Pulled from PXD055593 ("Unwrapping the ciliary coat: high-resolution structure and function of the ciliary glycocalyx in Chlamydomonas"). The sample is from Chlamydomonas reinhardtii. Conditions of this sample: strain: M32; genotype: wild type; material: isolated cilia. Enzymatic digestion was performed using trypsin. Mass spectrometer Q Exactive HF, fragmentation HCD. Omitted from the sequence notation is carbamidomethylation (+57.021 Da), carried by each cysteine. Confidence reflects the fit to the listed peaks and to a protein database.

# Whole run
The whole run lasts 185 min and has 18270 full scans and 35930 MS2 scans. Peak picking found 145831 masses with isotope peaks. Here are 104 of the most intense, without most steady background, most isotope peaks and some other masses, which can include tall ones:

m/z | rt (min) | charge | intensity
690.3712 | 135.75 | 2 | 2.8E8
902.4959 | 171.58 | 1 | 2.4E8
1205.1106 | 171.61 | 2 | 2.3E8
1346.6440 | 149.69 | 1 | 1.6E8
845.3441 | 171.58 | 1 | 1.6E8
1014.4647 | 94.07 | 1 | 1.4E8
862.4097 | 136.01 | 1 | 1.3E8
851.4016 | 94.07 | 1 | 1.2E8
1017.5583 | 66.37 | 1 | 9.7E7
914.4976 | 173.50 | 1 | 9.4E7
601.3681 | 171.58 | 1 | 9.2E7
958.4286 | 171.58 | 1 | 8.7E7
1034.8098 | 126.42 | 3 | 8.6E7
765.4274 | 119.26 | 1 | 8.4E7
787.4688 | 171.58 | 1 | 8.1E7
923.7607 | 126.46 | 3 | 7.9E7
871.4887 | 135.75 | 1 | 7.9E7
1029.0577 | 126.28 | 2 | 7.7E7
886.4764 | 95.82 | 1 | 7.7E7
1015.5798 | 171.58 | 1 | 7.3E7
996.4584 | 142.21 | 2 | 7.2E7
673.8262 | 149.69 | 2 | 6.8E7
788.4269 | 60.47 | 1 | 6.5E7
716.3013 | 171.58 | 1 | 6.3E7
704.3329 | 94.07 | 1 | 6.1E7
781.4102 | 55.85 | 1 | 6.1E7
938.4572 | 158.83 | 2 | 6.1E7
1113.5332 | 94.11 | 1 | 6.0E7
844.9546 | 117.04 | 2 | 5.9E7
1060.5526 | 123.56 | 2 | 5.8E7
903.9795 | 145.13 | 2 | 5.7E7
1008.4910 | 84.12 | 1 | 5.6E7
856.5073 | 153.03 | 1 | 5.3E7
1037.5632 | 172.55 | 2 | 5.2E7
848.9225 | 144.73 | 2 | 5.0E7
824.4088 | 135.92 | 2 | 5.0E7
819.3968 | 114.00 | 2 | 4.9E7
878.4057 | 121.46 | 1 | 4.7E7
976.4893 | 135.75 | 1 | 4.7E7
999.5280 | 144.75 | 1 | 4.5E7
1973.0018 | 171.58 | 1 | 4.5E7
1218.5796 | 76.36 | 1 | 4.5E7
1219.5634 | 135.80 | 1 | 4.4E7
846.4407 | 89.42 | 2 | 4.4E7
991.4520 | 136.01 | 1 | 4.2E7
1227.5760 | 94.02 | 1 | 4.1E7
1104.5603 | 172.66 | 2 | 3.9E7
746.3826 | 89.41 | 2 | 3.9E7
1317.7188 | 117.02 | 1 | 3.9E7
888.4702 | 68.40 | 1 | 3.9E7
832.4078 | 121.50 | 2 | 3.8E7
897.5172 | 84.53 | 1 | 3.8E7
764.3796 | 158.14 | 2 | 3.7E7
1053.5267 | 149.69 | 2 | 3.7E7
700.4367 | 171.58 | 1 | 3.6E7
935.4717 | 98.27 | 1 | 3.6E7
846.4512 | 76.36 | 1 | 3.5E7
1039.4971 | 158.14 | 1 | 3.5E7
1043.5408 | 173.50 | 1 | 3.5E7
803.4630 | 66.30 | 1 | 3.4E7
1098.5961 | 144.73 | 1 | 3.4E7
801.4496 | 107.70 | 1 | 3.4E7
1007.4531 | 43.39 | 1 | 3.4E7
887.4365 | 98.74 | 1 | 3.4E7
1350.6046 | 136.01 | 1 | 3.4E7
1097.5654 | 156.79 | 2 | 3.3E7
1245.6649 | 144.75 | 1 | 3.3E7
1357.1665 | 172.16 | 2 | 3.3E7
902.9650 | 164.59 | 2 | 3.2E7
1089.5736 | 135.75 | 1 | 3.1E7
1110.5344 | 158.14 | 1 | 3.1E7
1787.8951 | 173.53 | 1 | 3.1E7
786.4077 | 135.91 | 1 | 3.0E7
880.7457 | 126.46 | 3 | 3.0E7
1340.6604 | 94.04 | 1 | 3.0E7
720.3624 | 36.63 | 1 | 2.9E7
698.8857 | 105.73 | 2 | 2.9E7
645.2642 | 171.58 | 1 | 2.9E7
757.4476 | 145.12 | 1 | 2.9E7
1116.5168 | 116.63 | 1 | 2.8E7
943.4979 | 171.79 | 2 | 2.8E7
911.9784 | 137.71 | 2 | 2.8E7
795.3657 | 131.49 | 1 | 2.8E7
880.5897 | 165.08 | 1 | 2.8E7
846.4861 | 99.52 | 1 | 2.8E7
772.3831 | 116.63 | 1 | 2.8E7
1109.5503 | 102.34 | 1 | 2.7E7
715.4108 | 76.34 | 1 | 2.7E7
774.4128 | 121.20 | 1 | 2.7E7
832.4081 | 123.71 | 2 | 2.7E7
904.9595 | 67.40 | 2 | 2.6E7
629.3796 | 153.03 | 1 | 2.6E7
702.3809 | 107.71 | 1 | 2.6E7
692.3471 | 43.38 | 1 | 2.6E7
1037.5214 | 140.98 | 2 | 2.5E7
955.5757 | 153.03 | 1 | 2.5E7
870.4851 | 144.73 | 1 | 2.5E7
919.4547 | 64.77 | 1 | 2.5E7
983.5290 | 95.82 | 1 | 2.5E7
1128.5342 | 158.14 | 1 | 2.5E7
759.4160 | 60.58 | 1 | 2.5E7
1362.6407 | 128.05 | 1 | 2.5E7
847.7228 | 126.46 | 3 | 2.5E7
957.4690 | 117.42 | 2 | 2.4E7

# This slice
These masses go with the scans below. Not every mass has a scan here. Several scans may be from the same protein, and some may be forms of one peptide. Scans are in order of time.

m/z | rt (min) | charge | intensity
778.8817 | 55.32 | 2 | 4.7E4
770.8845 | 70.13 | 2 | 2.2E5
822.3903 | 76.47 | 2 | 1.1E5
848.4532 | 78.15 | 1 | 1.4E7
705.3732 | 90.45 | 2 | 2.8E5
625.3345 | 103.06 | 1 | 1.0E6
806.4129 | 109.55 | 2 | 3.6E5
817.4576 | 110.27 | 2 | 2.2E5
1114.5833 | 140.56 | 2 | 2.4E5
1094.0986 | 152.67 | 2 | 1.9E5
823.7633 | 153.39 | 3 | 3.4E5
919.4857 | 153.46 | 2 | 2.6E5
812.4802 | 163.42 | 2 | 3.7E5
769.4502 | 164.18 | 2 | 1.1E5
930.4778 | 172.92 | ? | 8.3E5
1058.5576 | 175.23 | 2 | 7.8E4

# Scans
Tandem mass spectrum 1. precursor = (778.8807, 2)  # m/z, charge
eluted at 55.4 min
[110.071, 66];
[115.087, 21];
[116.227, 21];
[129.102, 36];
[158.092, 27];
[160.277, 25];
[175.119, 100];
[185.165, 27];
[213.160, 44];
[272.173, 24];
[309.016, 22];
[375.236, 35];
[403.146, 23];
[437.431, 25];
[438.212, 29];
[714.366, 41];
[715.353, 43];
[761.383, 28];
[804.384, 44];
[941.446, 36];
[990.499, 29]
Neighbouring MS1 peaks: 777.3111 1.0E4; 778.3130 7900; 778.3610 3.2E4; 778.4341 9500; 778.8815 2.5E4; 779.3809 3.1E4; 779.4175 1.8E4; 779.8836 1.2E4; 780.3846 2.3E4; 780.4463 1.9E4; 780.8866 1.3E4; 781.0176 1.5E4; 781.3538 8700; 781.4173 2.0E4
Fragment ions:
y1 +R 175.119
y3 +SL 375.236
y8 804.384
y9 +H 941.446
b2 +VL 213.160
y1-NH3 158.092
a2 185.165
imm(H) 110.071
ID: VLAANM[+15.9949]HGADADSLR
How sure: 0.90

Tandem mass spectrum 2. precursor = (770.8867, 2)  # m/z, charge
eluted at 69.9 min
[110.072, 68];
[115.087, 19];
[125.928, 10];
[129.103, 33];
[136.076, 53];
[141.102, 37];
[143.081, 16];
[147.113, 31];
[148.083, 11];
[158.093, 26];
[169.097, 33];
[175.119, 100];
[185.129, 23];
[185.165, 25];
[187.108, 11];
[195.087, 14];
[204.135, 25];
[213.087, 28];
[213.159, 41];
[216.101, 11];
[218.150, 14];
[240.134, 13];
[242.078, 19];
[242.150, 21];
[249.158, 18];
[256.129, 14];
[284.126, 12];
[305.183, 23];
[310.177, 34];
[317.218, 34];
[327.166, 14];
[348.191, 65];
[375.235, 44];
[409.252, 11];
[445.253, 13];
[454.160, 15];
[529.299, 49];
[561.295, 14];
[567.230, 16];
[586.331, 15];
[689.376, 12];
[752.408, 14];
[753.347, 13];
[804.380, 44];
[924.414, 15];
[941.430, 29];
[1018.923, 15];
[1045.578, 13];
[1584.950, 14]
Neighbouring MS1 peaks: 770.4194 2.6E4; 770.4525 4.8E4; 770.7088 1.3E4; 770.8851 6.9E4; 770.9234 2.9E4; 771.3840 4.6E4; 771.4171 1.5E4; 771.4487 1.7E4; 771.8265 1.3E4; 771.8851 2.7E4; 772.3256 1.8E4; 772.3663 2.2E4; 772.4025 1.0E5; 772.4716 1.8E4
Relative to scan 1, this peptide measures about 15.99 Da lighter. Shared peaks include that scan's b2, y1, y3, y8 and y9.
Fragment ions:
y1 +R 175.119
y3 +SL 375.235
y5 +AD 561.295
y8 +GAD 804.380
y9 +H 941.430
b2 +VL 213.159
y1-NH3 158.093
y9-NH3 924.414
a2 185.165
imm(H) 110.072
ID: VLAANMHGADADSLR
How sure: 0.90

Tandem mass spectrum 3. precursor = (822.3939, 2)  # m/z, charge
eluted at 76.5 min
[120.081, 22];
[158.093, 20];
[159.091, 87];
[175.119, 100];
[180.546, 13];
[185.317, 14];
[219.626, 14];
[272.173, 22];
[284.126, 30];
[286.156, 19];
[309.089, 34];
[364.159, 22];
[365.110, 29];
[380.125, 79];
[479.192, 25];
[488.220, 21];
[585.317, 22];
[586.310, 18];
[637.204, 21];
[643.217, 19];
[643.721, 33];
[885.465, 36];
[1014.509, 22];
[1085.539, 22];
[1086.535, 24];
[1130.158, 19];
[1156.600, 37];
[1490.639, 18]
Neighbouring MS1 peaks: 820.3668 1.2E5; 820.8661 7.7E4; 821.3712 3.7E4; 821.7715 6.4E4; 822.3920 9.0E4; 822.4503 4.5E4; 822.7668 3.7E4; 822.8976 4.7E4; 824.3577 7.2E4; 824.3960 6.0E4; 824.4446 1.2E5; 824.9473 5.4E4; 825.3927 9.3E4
Fragment ions:
y1 +R 175.119
y5 585.317
y8 +ATQ 885.465
y9 +E 1014.509
y10 +A 1085.539
b4 488.220
y1-NH3 158.093
b3-H2O 284.126
internal VW 286.156
imm(W) 159.091
y10+i 1086.535
ID: DSVWAAEATQHATTR
How sure: 0.90

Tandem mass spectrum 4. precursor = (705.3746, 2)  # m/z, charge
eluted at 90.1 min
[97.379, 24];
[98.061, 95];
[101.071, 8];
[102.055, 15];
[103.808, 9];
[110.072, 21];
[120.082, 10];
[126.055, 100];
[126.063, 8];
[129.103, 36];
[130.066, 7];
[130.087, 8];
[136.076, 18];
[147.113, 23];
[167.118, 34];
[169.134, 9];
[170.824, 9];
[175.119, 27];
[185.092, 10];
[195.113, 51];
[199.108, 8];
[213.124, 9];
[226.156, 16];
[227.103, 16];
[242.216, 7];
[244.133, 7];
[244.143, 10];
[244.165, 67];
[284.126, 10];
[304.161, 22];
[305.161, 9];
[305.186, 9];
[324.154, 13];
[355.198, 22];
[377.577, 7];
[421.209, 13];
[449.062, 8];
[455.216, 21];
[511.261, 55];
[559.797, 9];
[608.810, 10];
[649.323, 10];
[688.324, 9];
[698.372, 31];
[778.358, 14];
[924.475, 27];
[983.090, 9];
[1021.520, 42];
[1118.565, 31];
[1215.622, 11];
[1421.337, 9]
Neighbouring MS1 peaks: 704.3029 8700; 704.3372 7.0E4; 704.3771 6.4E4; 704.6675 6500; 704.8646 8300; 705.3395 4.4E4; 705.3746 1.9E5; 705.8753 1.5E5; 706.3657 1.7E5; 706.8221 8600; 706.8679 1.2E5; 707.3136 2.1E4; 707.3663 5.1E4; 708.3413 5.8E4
Fragment ions:
y1 +K 147.113
y2 +P 244.165
y6 698.372
y8 +PE 924.475
y9 +P 1021.520
y9(2+) 511.261
y10 +P 1118.565
y10(2+) 559.797
y11 +P 1215.622
b2 +PP 195.113
y1-H2O 129.103
y1-NH3 130.087
y2-H2O 226.156
y3-H2O 355.198
a2 167.118
internal PPE 324.154
internal PPPE 421.209
internal EPVE 455.216
internal PPEPVE 649.323
imm(E) 102.055
ID: PPPPPPEPVEEPK
How sure: 0.99

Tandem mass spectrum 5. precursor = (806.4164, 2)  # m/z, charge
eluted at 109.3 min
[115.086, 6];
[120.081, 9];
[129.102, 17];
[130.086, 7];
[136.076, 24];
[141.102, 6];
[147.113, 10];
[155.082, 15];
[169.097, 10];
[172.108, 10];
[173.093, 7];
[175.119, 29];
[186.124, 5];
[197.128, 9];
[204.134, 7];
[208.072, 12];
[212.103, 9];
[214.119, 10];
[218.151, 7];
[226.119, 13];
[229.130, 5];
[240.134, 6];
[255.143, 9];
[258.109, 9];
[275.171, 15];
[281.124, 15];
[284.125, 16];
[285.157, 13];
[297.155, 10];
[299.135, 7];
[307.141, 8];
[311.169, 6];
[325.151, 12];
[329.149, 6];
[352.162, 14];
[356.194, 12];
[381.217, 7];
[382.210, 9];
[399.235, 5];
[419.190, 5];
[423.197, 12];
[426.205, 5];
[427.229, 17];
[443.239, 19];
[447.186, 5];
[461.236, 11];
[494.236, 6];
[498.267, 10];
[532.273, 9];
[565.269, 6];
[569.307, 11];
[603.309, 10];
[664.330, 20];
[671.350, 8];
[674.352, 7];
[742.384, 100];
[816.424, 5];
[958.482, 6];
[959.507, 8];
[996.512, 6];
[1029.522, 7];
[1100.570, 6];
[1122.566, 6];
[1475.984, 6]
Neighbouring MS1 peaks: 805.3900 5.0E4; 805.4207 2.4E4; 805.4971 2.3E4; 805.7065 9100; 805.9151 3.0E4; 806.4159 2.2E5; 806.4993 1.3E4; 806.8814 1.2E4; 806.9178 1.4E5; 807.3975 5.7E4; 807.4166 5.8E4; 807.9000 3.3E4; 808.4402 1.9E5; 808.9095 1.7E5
Fragment ions:
y1 +K 147.113
y2 +G 204.134
y3 +A 275.171
y5 +GE 461.236
y6 +A 532.273
y7 +A 603.309
y8 +A 674.352
y10 +AA 816.424
y13 +AAA 1029.522
y14 +A 1100.570
b4 299.135
y1-H2O 129.102
y1-NH3 130.086
y2-H2O 186.124
b4-H2O 281.124
b5-H2O 352.162
b6-H2O 423.197
b7-H2O 494.236
b8-H2O 565.269
a3 214.119
internal GPG 212.103
internal PGA 226.119
internal AGE 258.109
internal AAAA 285.157
internal PGAA 297.155
ID: SGPGAAAAAAAAAAAAGEAGK
How sure: 0.99

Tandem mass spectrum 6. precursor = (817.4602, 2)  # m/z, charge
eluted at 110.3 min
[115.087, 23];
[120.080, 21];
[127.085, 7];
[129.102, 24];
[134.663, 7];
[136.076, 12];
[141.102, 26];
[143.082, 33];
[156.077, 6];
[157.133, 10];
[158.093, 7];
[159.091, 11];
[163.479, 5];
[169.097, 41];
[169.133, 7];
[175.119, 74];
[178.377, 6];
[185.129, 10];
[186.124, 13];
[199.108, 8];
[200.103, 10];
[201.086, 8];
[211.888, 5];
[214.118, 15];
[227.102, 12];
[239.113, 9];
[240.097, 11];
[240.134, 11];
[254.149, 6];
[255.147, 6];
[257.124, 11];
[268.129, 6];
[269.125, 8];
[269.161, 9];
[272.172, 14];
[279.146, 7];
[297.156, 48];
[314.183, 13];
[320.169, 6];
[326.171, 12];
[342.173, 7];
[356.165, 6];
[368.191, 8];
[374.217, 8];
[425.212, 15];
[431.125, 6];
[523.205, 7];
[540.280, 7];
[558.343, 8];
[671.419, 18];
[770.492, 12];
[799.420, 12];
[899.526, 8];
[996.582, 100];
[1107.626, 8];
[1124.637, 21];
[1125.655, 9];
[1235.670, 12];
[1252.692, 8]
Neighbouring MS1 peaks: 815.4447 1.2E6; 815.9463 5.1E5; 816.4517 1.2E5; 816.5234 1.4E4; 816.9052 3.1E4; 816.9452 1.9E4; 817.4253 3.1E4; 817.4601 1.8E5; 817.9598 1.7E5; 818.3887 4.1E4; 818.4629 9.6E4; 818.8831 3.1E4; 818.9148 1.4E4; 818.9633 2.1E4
Fragment ions:
y1 +R 175.119
y3 +AQ 374.217
y5 +AL 558.343
y6 +L 671.419
y7 +V 770.492
y8 +E 899.526
y9 +P 996.582
y10 +Q 1124.637
y11 +Q 1252.692
b2 +AA 143.082
b3 +A 214.118
y1-NH3 158.093
y10-NH3 1107.626
y11-NH3 1235.670
a2 115.087
a3 186.124
internal AP-CO 141.102
internal LA-CO 157.133
internal AP 169.097
internal LA 185.129
internal PE-CO 199.108
internal AQ 200.103
internal PE 227.102
internal AAP 240.134
internal QQ 257.124
internal PAQ 297.156
internal PEV 326.171
internal APAQ 368.191
internal PAQQ 425.212
ID: AAAPAQQPEVLALAQR
How sure: 0.99

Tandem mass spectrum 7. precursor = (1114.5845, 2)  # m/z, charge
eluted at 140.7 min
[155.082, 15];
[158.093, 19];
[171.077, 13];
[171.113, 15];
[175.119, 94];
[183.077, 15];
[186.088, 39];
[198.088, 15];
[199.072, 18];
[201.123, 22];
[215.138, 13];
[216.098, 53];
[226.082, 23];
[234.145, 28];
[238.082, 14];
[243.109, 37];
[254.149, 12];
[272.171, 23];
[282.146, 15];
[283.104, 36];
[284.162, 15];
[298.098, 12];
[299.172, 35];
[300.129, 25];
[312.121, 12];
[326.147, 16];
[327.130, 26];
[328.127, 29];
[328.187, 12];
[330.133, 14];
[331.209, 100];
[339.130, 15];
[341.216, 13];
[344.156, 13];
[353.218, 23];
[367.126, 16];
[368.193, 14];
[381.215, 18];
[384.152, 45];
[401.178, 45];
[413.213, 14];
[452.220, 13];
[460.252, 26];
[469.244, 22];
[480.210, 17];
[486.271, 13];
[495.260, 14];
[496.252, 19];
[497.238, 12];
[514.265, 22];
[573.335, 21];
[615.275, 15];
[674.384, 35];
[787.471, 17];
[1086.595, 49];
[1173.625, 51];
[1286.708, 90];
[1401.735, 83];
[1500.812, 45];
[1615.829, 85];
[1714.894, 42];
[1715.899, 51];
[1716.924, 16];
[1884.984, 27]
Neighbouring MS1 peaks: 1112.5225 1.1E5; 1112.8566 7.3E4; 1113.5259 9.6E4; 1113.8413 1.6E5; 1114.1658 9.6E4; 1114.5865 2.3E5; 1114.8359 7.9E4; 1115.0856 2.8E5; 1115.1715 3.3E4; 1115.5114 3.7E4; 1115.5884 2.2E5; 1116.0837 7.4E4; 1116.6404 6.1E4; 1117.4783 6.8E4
Fragment ions:
y1 +R 175.119
y3 +GV 331.209
y4 +E 460.252
y5 +L 573.335
y6 +T 674.384
y7 +I 787.471
y10 +GNQ 1086.595
y11 +S 1173.625
y12 +L 1286.708
y13 +D 1401.735
y14 +V 1500.812
y15 +D 1615.829
y16 +V 1714.894
b2 +TN 216.098
b3 +Q 344.156
b4 +G 401.178
b5 +L 514.265
y1-NH3 158.093
b2-H2O 198.088
b2-NH3 199.072
b3-H2O 326.147
b3-NH3 327.130
b4-NH3 384.152
b5-H2O 496.252
b5-NH3 497.238
a5 486.271
internal GL 171.113
internal QG 186.088
internal LS 201.123
internal IT 215.138
internal NQ 243.109
internal QGL 299.172
internal NQG 300.129
internal LVD 328.187
internal DVD 330.133
internal NQGL 413.213
y16+i 1715.899
ID: TNQGLVDVDLSGNQITLEGVR
How sure: 0.98

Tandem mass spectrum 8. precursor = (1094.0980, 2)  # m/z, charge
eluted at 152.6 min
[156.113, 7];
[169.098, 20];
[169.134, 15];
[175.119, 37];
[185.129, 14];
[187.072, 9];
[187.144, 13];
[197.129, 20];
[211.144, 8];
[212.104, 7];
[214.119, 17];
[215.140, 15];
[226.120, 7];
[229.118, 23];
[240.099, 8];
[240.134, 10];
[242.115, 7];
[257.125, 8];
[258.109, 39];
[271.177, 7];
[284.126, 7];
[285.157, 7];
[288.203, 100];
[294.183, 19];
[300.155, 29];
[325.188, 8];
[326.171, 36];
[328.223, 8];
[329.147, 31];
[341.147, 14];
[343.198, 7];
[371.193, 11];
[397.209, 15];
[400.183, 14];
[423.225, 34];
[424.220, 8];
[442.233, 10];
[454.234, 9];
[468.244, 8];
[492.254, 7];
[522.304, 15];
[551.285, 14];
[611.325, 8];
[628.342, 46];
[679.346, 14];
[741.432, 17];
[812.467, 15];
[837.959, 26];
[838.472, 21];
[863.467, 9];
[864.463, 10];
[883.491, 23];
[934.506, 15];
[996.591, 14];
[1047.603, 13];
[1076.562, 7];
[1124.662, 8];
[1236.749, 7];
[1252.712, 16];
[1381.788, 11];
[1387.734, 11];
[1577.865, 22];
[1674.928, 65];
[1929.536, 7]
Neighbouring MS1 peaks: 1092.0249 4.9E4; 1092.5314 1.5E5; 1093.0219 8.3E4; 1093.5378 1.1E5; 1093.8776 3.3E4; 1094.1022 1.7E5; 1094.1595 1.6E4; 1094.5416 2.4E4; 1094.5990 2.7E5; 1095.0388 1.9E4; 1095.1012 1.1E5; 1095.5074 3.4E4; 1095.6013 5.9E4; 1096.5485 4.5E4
Fragment ions:
y1 +R 175.119
y2 +L 288.203
y5 +PQD 628.342
y6 +L 741.432
y7 +A 812.467
y8 +A 883.491
y9 +L 996.591
y10 +Q 1124.662
y11 +Q 1252.712
y14 +PVE 1577.865
y15 +P 1674.928
y15(2+) 837.959
b2 +LD 229.118
b3 +A 300.155
b4 +A 371.193
b5 +A 442.233
y2-NH3 271.177
y5-NH3 611.325
y16-H2O(2+) 864.463
b5-H2O 424.220
a4 343.198
internal AP 169.098
internal PV-CO 169.134
internal LA 185.129
internal DA 187.072
internal PV 197.129
internal LP 211.144
internal AAA 214.119
internal PQ 226.120
internal EQ-H2O 240.099
internal AAP 240.134
internal QQ 257.125
internal EQ 258.109
internal AAAA 285.157
internal PPV 294.183
internal PVE 326.171
internal DAAA 329.147
internal PQD 341.147
internal PPVE 423.225
internal PPVEQ 551.285
internal PPVEQQ 679.346
ID: LDAAAAPPVEQQLAALPQDLR
How sure: 0.99

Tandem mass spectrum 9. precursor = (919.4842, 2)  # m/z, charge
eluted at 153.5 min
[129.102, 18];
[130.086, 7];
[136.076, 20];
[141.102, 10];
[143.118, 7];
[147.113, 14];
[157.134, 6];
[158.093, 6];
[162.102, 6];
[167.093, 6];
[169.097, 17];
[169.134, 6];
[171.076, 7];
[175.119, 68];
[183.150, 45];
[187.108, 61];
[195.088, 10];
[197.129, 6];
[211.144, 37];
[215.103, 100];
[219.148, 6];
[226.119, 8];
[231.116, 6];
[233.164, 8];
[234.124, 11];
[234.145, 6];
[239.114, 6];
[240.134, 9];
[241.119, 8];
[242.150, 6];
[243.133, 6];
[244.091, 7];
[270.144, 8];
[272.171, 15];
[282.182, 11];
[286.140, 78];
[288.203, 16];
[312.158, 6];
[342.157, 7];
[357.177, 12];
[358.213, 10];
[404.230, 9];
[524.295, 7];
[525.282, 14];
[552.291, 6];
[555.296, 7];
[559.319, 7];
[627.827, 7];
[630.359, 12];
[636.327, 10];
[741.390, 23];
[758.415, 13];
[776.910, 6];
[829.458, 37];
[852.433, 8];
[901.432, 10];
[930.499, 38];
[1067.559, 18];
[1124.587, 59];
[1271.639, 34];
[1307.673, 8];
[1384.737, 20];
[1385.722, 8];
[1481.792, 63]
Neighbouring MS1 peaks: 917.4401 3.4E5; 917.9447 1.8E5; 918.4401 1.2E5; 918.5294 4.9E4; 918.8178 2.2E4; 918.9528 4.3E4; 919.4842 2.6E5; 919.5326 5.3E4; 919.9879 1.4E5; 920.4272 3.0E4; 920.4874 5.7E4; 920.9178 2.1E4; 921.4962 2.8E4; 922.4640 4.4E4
Fragment ions:
y1 +R 175.119
y5 559.319
y6 +A 630.359
y7 +Q 758.415
y8 +A 829.458
y9 +T 930.499
y10 +H 1067.559
y11 +G 1124.587
y12 +F 1271.639
y12(2+) 636.327
y13 +L 1384.737
y14 +P 1481.792
y14(2+) 741.390
y15(2+) +A 776.910
b2 +DV 215.103
b3 +A 286.140
b4 +A 357.177
y1-NH3 158.093
y10-H2O(2+) 525.282
a2 187.108
internal AP-CO 141.102
internal GH-CO 167.093
internal AP 169.097
internal PL-CO 183.150
internal GH 195.088
internal PL 211.144
internal HT 239.114
internal AAP 240.134
internal VAA 242.150
internal IE 243.133
internal APL 282.182
internal FGH 342.157
internal PLF 358.213
internal PLFGH 552.291
ID: DVAAPLFGHTAQAAAIER
How sure: 0.98

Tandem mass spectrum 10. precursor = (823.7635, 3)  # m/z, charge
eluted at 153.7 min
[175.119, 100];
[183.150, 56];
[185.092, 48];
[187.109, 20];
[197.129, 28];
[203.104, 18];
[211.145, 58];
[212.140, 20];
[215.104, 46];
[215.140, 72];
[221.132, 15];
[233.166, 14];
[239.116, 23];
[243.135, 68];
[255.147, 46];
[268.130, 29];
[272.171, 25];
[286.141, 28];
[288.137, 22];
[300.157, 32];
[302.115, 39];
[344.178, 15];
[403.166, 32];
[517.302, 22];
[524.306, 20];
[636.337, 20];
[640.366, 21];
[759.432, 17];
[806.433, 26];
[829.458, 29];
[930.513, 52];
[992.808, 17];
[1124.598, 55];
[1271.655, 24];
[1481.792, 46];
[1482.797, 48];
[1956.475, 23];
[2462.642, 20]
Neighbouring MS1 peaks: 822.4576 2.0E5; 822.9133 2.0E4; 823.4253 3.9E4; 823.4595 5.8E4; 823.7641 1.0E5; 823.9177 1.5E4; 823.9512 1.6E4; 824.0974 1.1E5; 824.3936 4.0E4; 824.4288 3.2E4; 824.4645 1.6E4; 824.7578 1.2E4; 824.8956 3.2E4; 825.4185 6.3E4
Fragment ions:
y1 +R 175.119
y8 829.458
y9 +T 930.513
y11 +GH 1124.598
y12 +F 1271.655
y12(2+) 636.337
y14 +PL 1481.792
b2 +LE 243.135
b3 +T 344.178
a2 215.140
internal DVA 286.141
internal TWD 403.166
y14+i 1482.797
ID: LETTWDVAAPLFGHTAQAAAIER with an M+1 precursor
How sure: 0.90

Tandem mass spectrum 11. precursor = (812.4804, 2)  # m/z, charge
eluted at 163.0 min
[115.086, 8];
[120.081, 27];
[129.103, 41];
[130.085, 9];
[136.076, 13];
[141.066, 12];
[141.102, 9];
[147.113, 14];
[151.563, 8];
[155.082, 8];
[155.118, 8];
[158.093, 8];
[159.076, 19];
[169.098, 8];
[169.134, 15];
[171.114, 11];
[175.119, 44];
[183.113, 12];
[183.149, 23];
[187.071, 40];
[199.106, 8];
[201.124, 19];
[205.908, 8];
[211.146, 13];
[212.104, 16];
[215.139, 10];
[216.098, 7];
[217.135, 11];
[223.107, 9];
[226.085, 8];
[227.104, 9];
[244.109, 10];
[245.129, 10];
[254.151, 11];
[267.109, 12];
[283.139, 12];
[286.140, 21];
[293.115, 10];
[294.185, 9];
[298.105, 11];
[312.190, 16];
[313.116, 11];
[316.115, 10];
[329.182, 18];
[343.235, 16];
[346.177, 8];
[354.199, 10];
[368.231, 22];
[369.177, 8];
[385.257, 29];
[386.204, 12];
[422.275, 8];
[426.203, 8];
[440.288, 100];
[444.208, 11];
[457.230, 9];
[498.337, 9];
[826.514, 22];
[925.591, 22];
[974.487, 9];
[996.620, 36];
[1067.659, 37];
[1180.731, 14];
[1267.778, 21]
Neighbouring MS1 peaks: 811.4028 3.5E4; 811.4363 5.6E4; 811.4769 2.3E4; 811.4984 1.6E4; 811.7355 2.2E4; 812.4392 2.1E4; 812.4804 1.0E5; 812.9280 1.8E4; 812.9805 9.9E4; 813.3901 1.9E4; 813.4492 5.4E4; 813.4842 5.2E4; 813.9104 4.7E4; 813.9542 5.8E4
Fragment ions:
y1 +R 175.119
y3 +PI 385.257
y4 +L 498.337
y7 +NTL 826.514
y8 +V 925.591
y9 +A 996.620
y10 +A 1067.659
y11 +L 1180.731
y12 +S 1267.778
b2 +LG 171.114
b3 +D 286.140
b5 +AS 444.208
y1-NH3 158.093
y3-NH3 368.231
b5-H2O 426.203
internal NTL 329.182
internal AVNT 386.204
ID: LGDASLAAVNTLLPIR
How sure: 0.99

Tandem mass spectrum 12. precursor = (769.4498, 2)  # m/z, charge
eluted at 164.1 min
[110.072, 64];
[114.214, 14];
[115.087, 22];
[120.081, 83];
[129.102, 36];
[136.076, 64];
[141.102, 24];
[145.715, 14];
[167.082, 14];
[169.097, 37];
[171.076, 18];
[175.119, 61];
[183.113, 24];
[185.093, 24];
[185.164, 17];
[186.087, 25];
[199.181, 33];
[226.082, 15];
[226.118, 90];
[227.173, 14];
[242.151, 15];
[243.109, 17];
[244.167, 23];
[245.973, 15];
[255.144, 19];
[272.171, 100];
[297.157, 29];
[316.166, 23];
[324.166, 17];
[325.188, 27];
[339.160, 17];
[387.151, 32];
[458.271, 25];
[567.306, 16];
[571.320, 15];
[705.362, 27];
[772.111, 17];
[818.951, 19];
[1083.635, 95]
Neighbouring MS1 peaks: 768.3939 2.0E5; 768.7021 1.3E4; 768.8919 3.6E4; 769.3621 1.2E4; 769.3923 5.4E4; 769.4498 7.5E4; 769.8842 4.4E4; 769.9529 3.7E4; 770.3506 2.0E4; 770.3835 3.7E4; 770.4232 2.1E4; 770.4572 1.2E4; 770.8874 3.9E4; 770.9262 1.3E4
Fragment ions:
y1 +R 175.119
y2 +P 272.171
y9(2+) 458.271
y11 +PA 1083.635
b2 +QG 186.087
b3 +G 243.109
y2-NH3 255.144
b3-NH3 226.082
b4-H2O 324.166
internal AVA 242.151
internal PAF 316.166
internal PAFALA 571.320
imm(F) 120.081
ID: QGGVLPAFALAVAAPR
How sure: 0.65

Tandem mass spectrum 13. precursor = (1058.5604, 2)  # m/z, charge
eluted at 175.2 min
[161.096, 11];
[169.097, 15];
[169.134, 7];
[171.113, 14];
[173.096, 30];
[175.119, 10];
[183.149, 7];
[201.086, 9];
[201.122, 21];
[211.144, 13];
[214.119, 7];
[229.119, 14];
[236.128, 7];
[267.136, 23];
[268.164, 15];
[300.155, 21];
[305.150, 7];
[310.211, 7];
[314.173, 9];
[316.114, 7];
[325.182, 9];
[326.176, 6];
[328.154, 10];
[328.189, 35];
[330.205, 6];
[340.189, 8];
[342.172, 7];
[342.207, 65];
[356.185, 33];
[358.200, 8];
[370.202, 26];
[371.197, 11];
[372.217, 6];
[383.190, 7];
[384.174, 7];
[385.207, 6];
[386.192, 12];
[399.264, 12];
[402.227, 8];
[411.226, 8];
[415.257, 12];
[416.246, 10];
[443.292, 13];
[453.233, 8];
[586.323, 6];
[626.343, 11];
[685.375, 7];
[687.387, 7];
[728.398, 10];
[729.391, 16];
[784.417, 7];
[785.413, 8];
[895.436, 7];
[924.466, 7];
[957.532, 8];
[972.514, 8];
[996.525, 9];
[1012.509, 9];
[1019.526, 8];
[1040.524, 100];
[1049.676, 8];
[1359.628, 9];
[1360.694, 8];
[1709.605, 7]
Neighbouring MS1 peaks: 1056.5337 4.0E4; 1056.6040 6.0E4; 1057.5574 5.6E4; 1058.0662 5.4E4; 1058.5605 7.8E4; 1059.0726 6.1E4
Fragment ions: -
ID: unknown

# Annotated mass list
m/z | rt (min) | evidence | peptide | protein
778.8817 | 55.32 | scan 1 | VLAANM[+15.9949]HGADADSLR | EF-hand domain-containing protein (A0A2K3CXT1)
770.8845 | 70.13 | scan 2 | VLAANMHGADADSLR | EF-hand domain-containing protein (A0A2K3CXT1)
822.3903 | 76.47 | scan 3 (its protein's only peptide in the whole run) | DSVWAAEATQHATTR | Uncharacterized protein (A0A2K3E5X0) (rests on one peptide)
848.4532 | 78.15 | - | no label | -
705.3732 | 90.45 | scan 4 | PPPPPPEPVEEPK | EF-hand domain-containing protein (A0A2K3CXT1)
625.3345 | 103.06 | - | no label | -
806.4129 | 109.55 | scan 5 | SGPGAAAAAAAAAAAAGEAGK | CFAP46
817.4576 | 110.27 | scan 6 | AAAPAQQPEVLALAQR | CFAP46
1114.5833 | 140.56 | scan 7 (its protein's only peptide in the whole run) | TNQGLVDVDLSGNQITLEGVR | Uncharacterized protein (A8IIT0) (rests on one peptide)
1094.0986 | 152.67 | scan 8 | LDAAAAPPVEQQLAALPQDLR | CFAP46
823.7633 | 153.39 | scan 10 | LETTWDVAAPLFGHTAQAAAIER with an M+1 precursor | EF-hand domain-containing protein (A0A2K3CXT1)
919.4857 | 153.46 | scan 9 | DVAAPLFGHTAQAAAIER | EF-hand domain-containing protein (A0A2K3CXT1)
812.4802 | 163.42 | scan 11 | LGDASLAAVNTLLPIR | EF-hand domain-containing protein (A0A2K3CXT1)
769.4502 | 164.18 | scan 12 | QGGVLPAFALAVAAPR (uncertain) | EF-hand domain-containing protein (A0A2K3CXT1), if the peptide is right
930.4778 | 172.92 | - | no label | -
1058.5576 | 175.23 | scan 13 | no label | -

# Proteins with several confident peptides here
- Scans 1, 2, 4, 9, 10 and 11: 5 peptides of EF-hand domain-containing protein (CHLRE_14g618750v5, A0A2K3CXT1). These scans cover residues 32-44, 320-334, 504-526 and 682-697 of its 1138 residues. Scan 12 may belong here too.
- Scans 5, 6 and 8: 3 peptides of Cilia- and flagella-associated protein 46 (CFAP46, A8ICS9). These scans cover residues 2187-2202, 2235-2255 and 2384-2404 of its 2784 residues.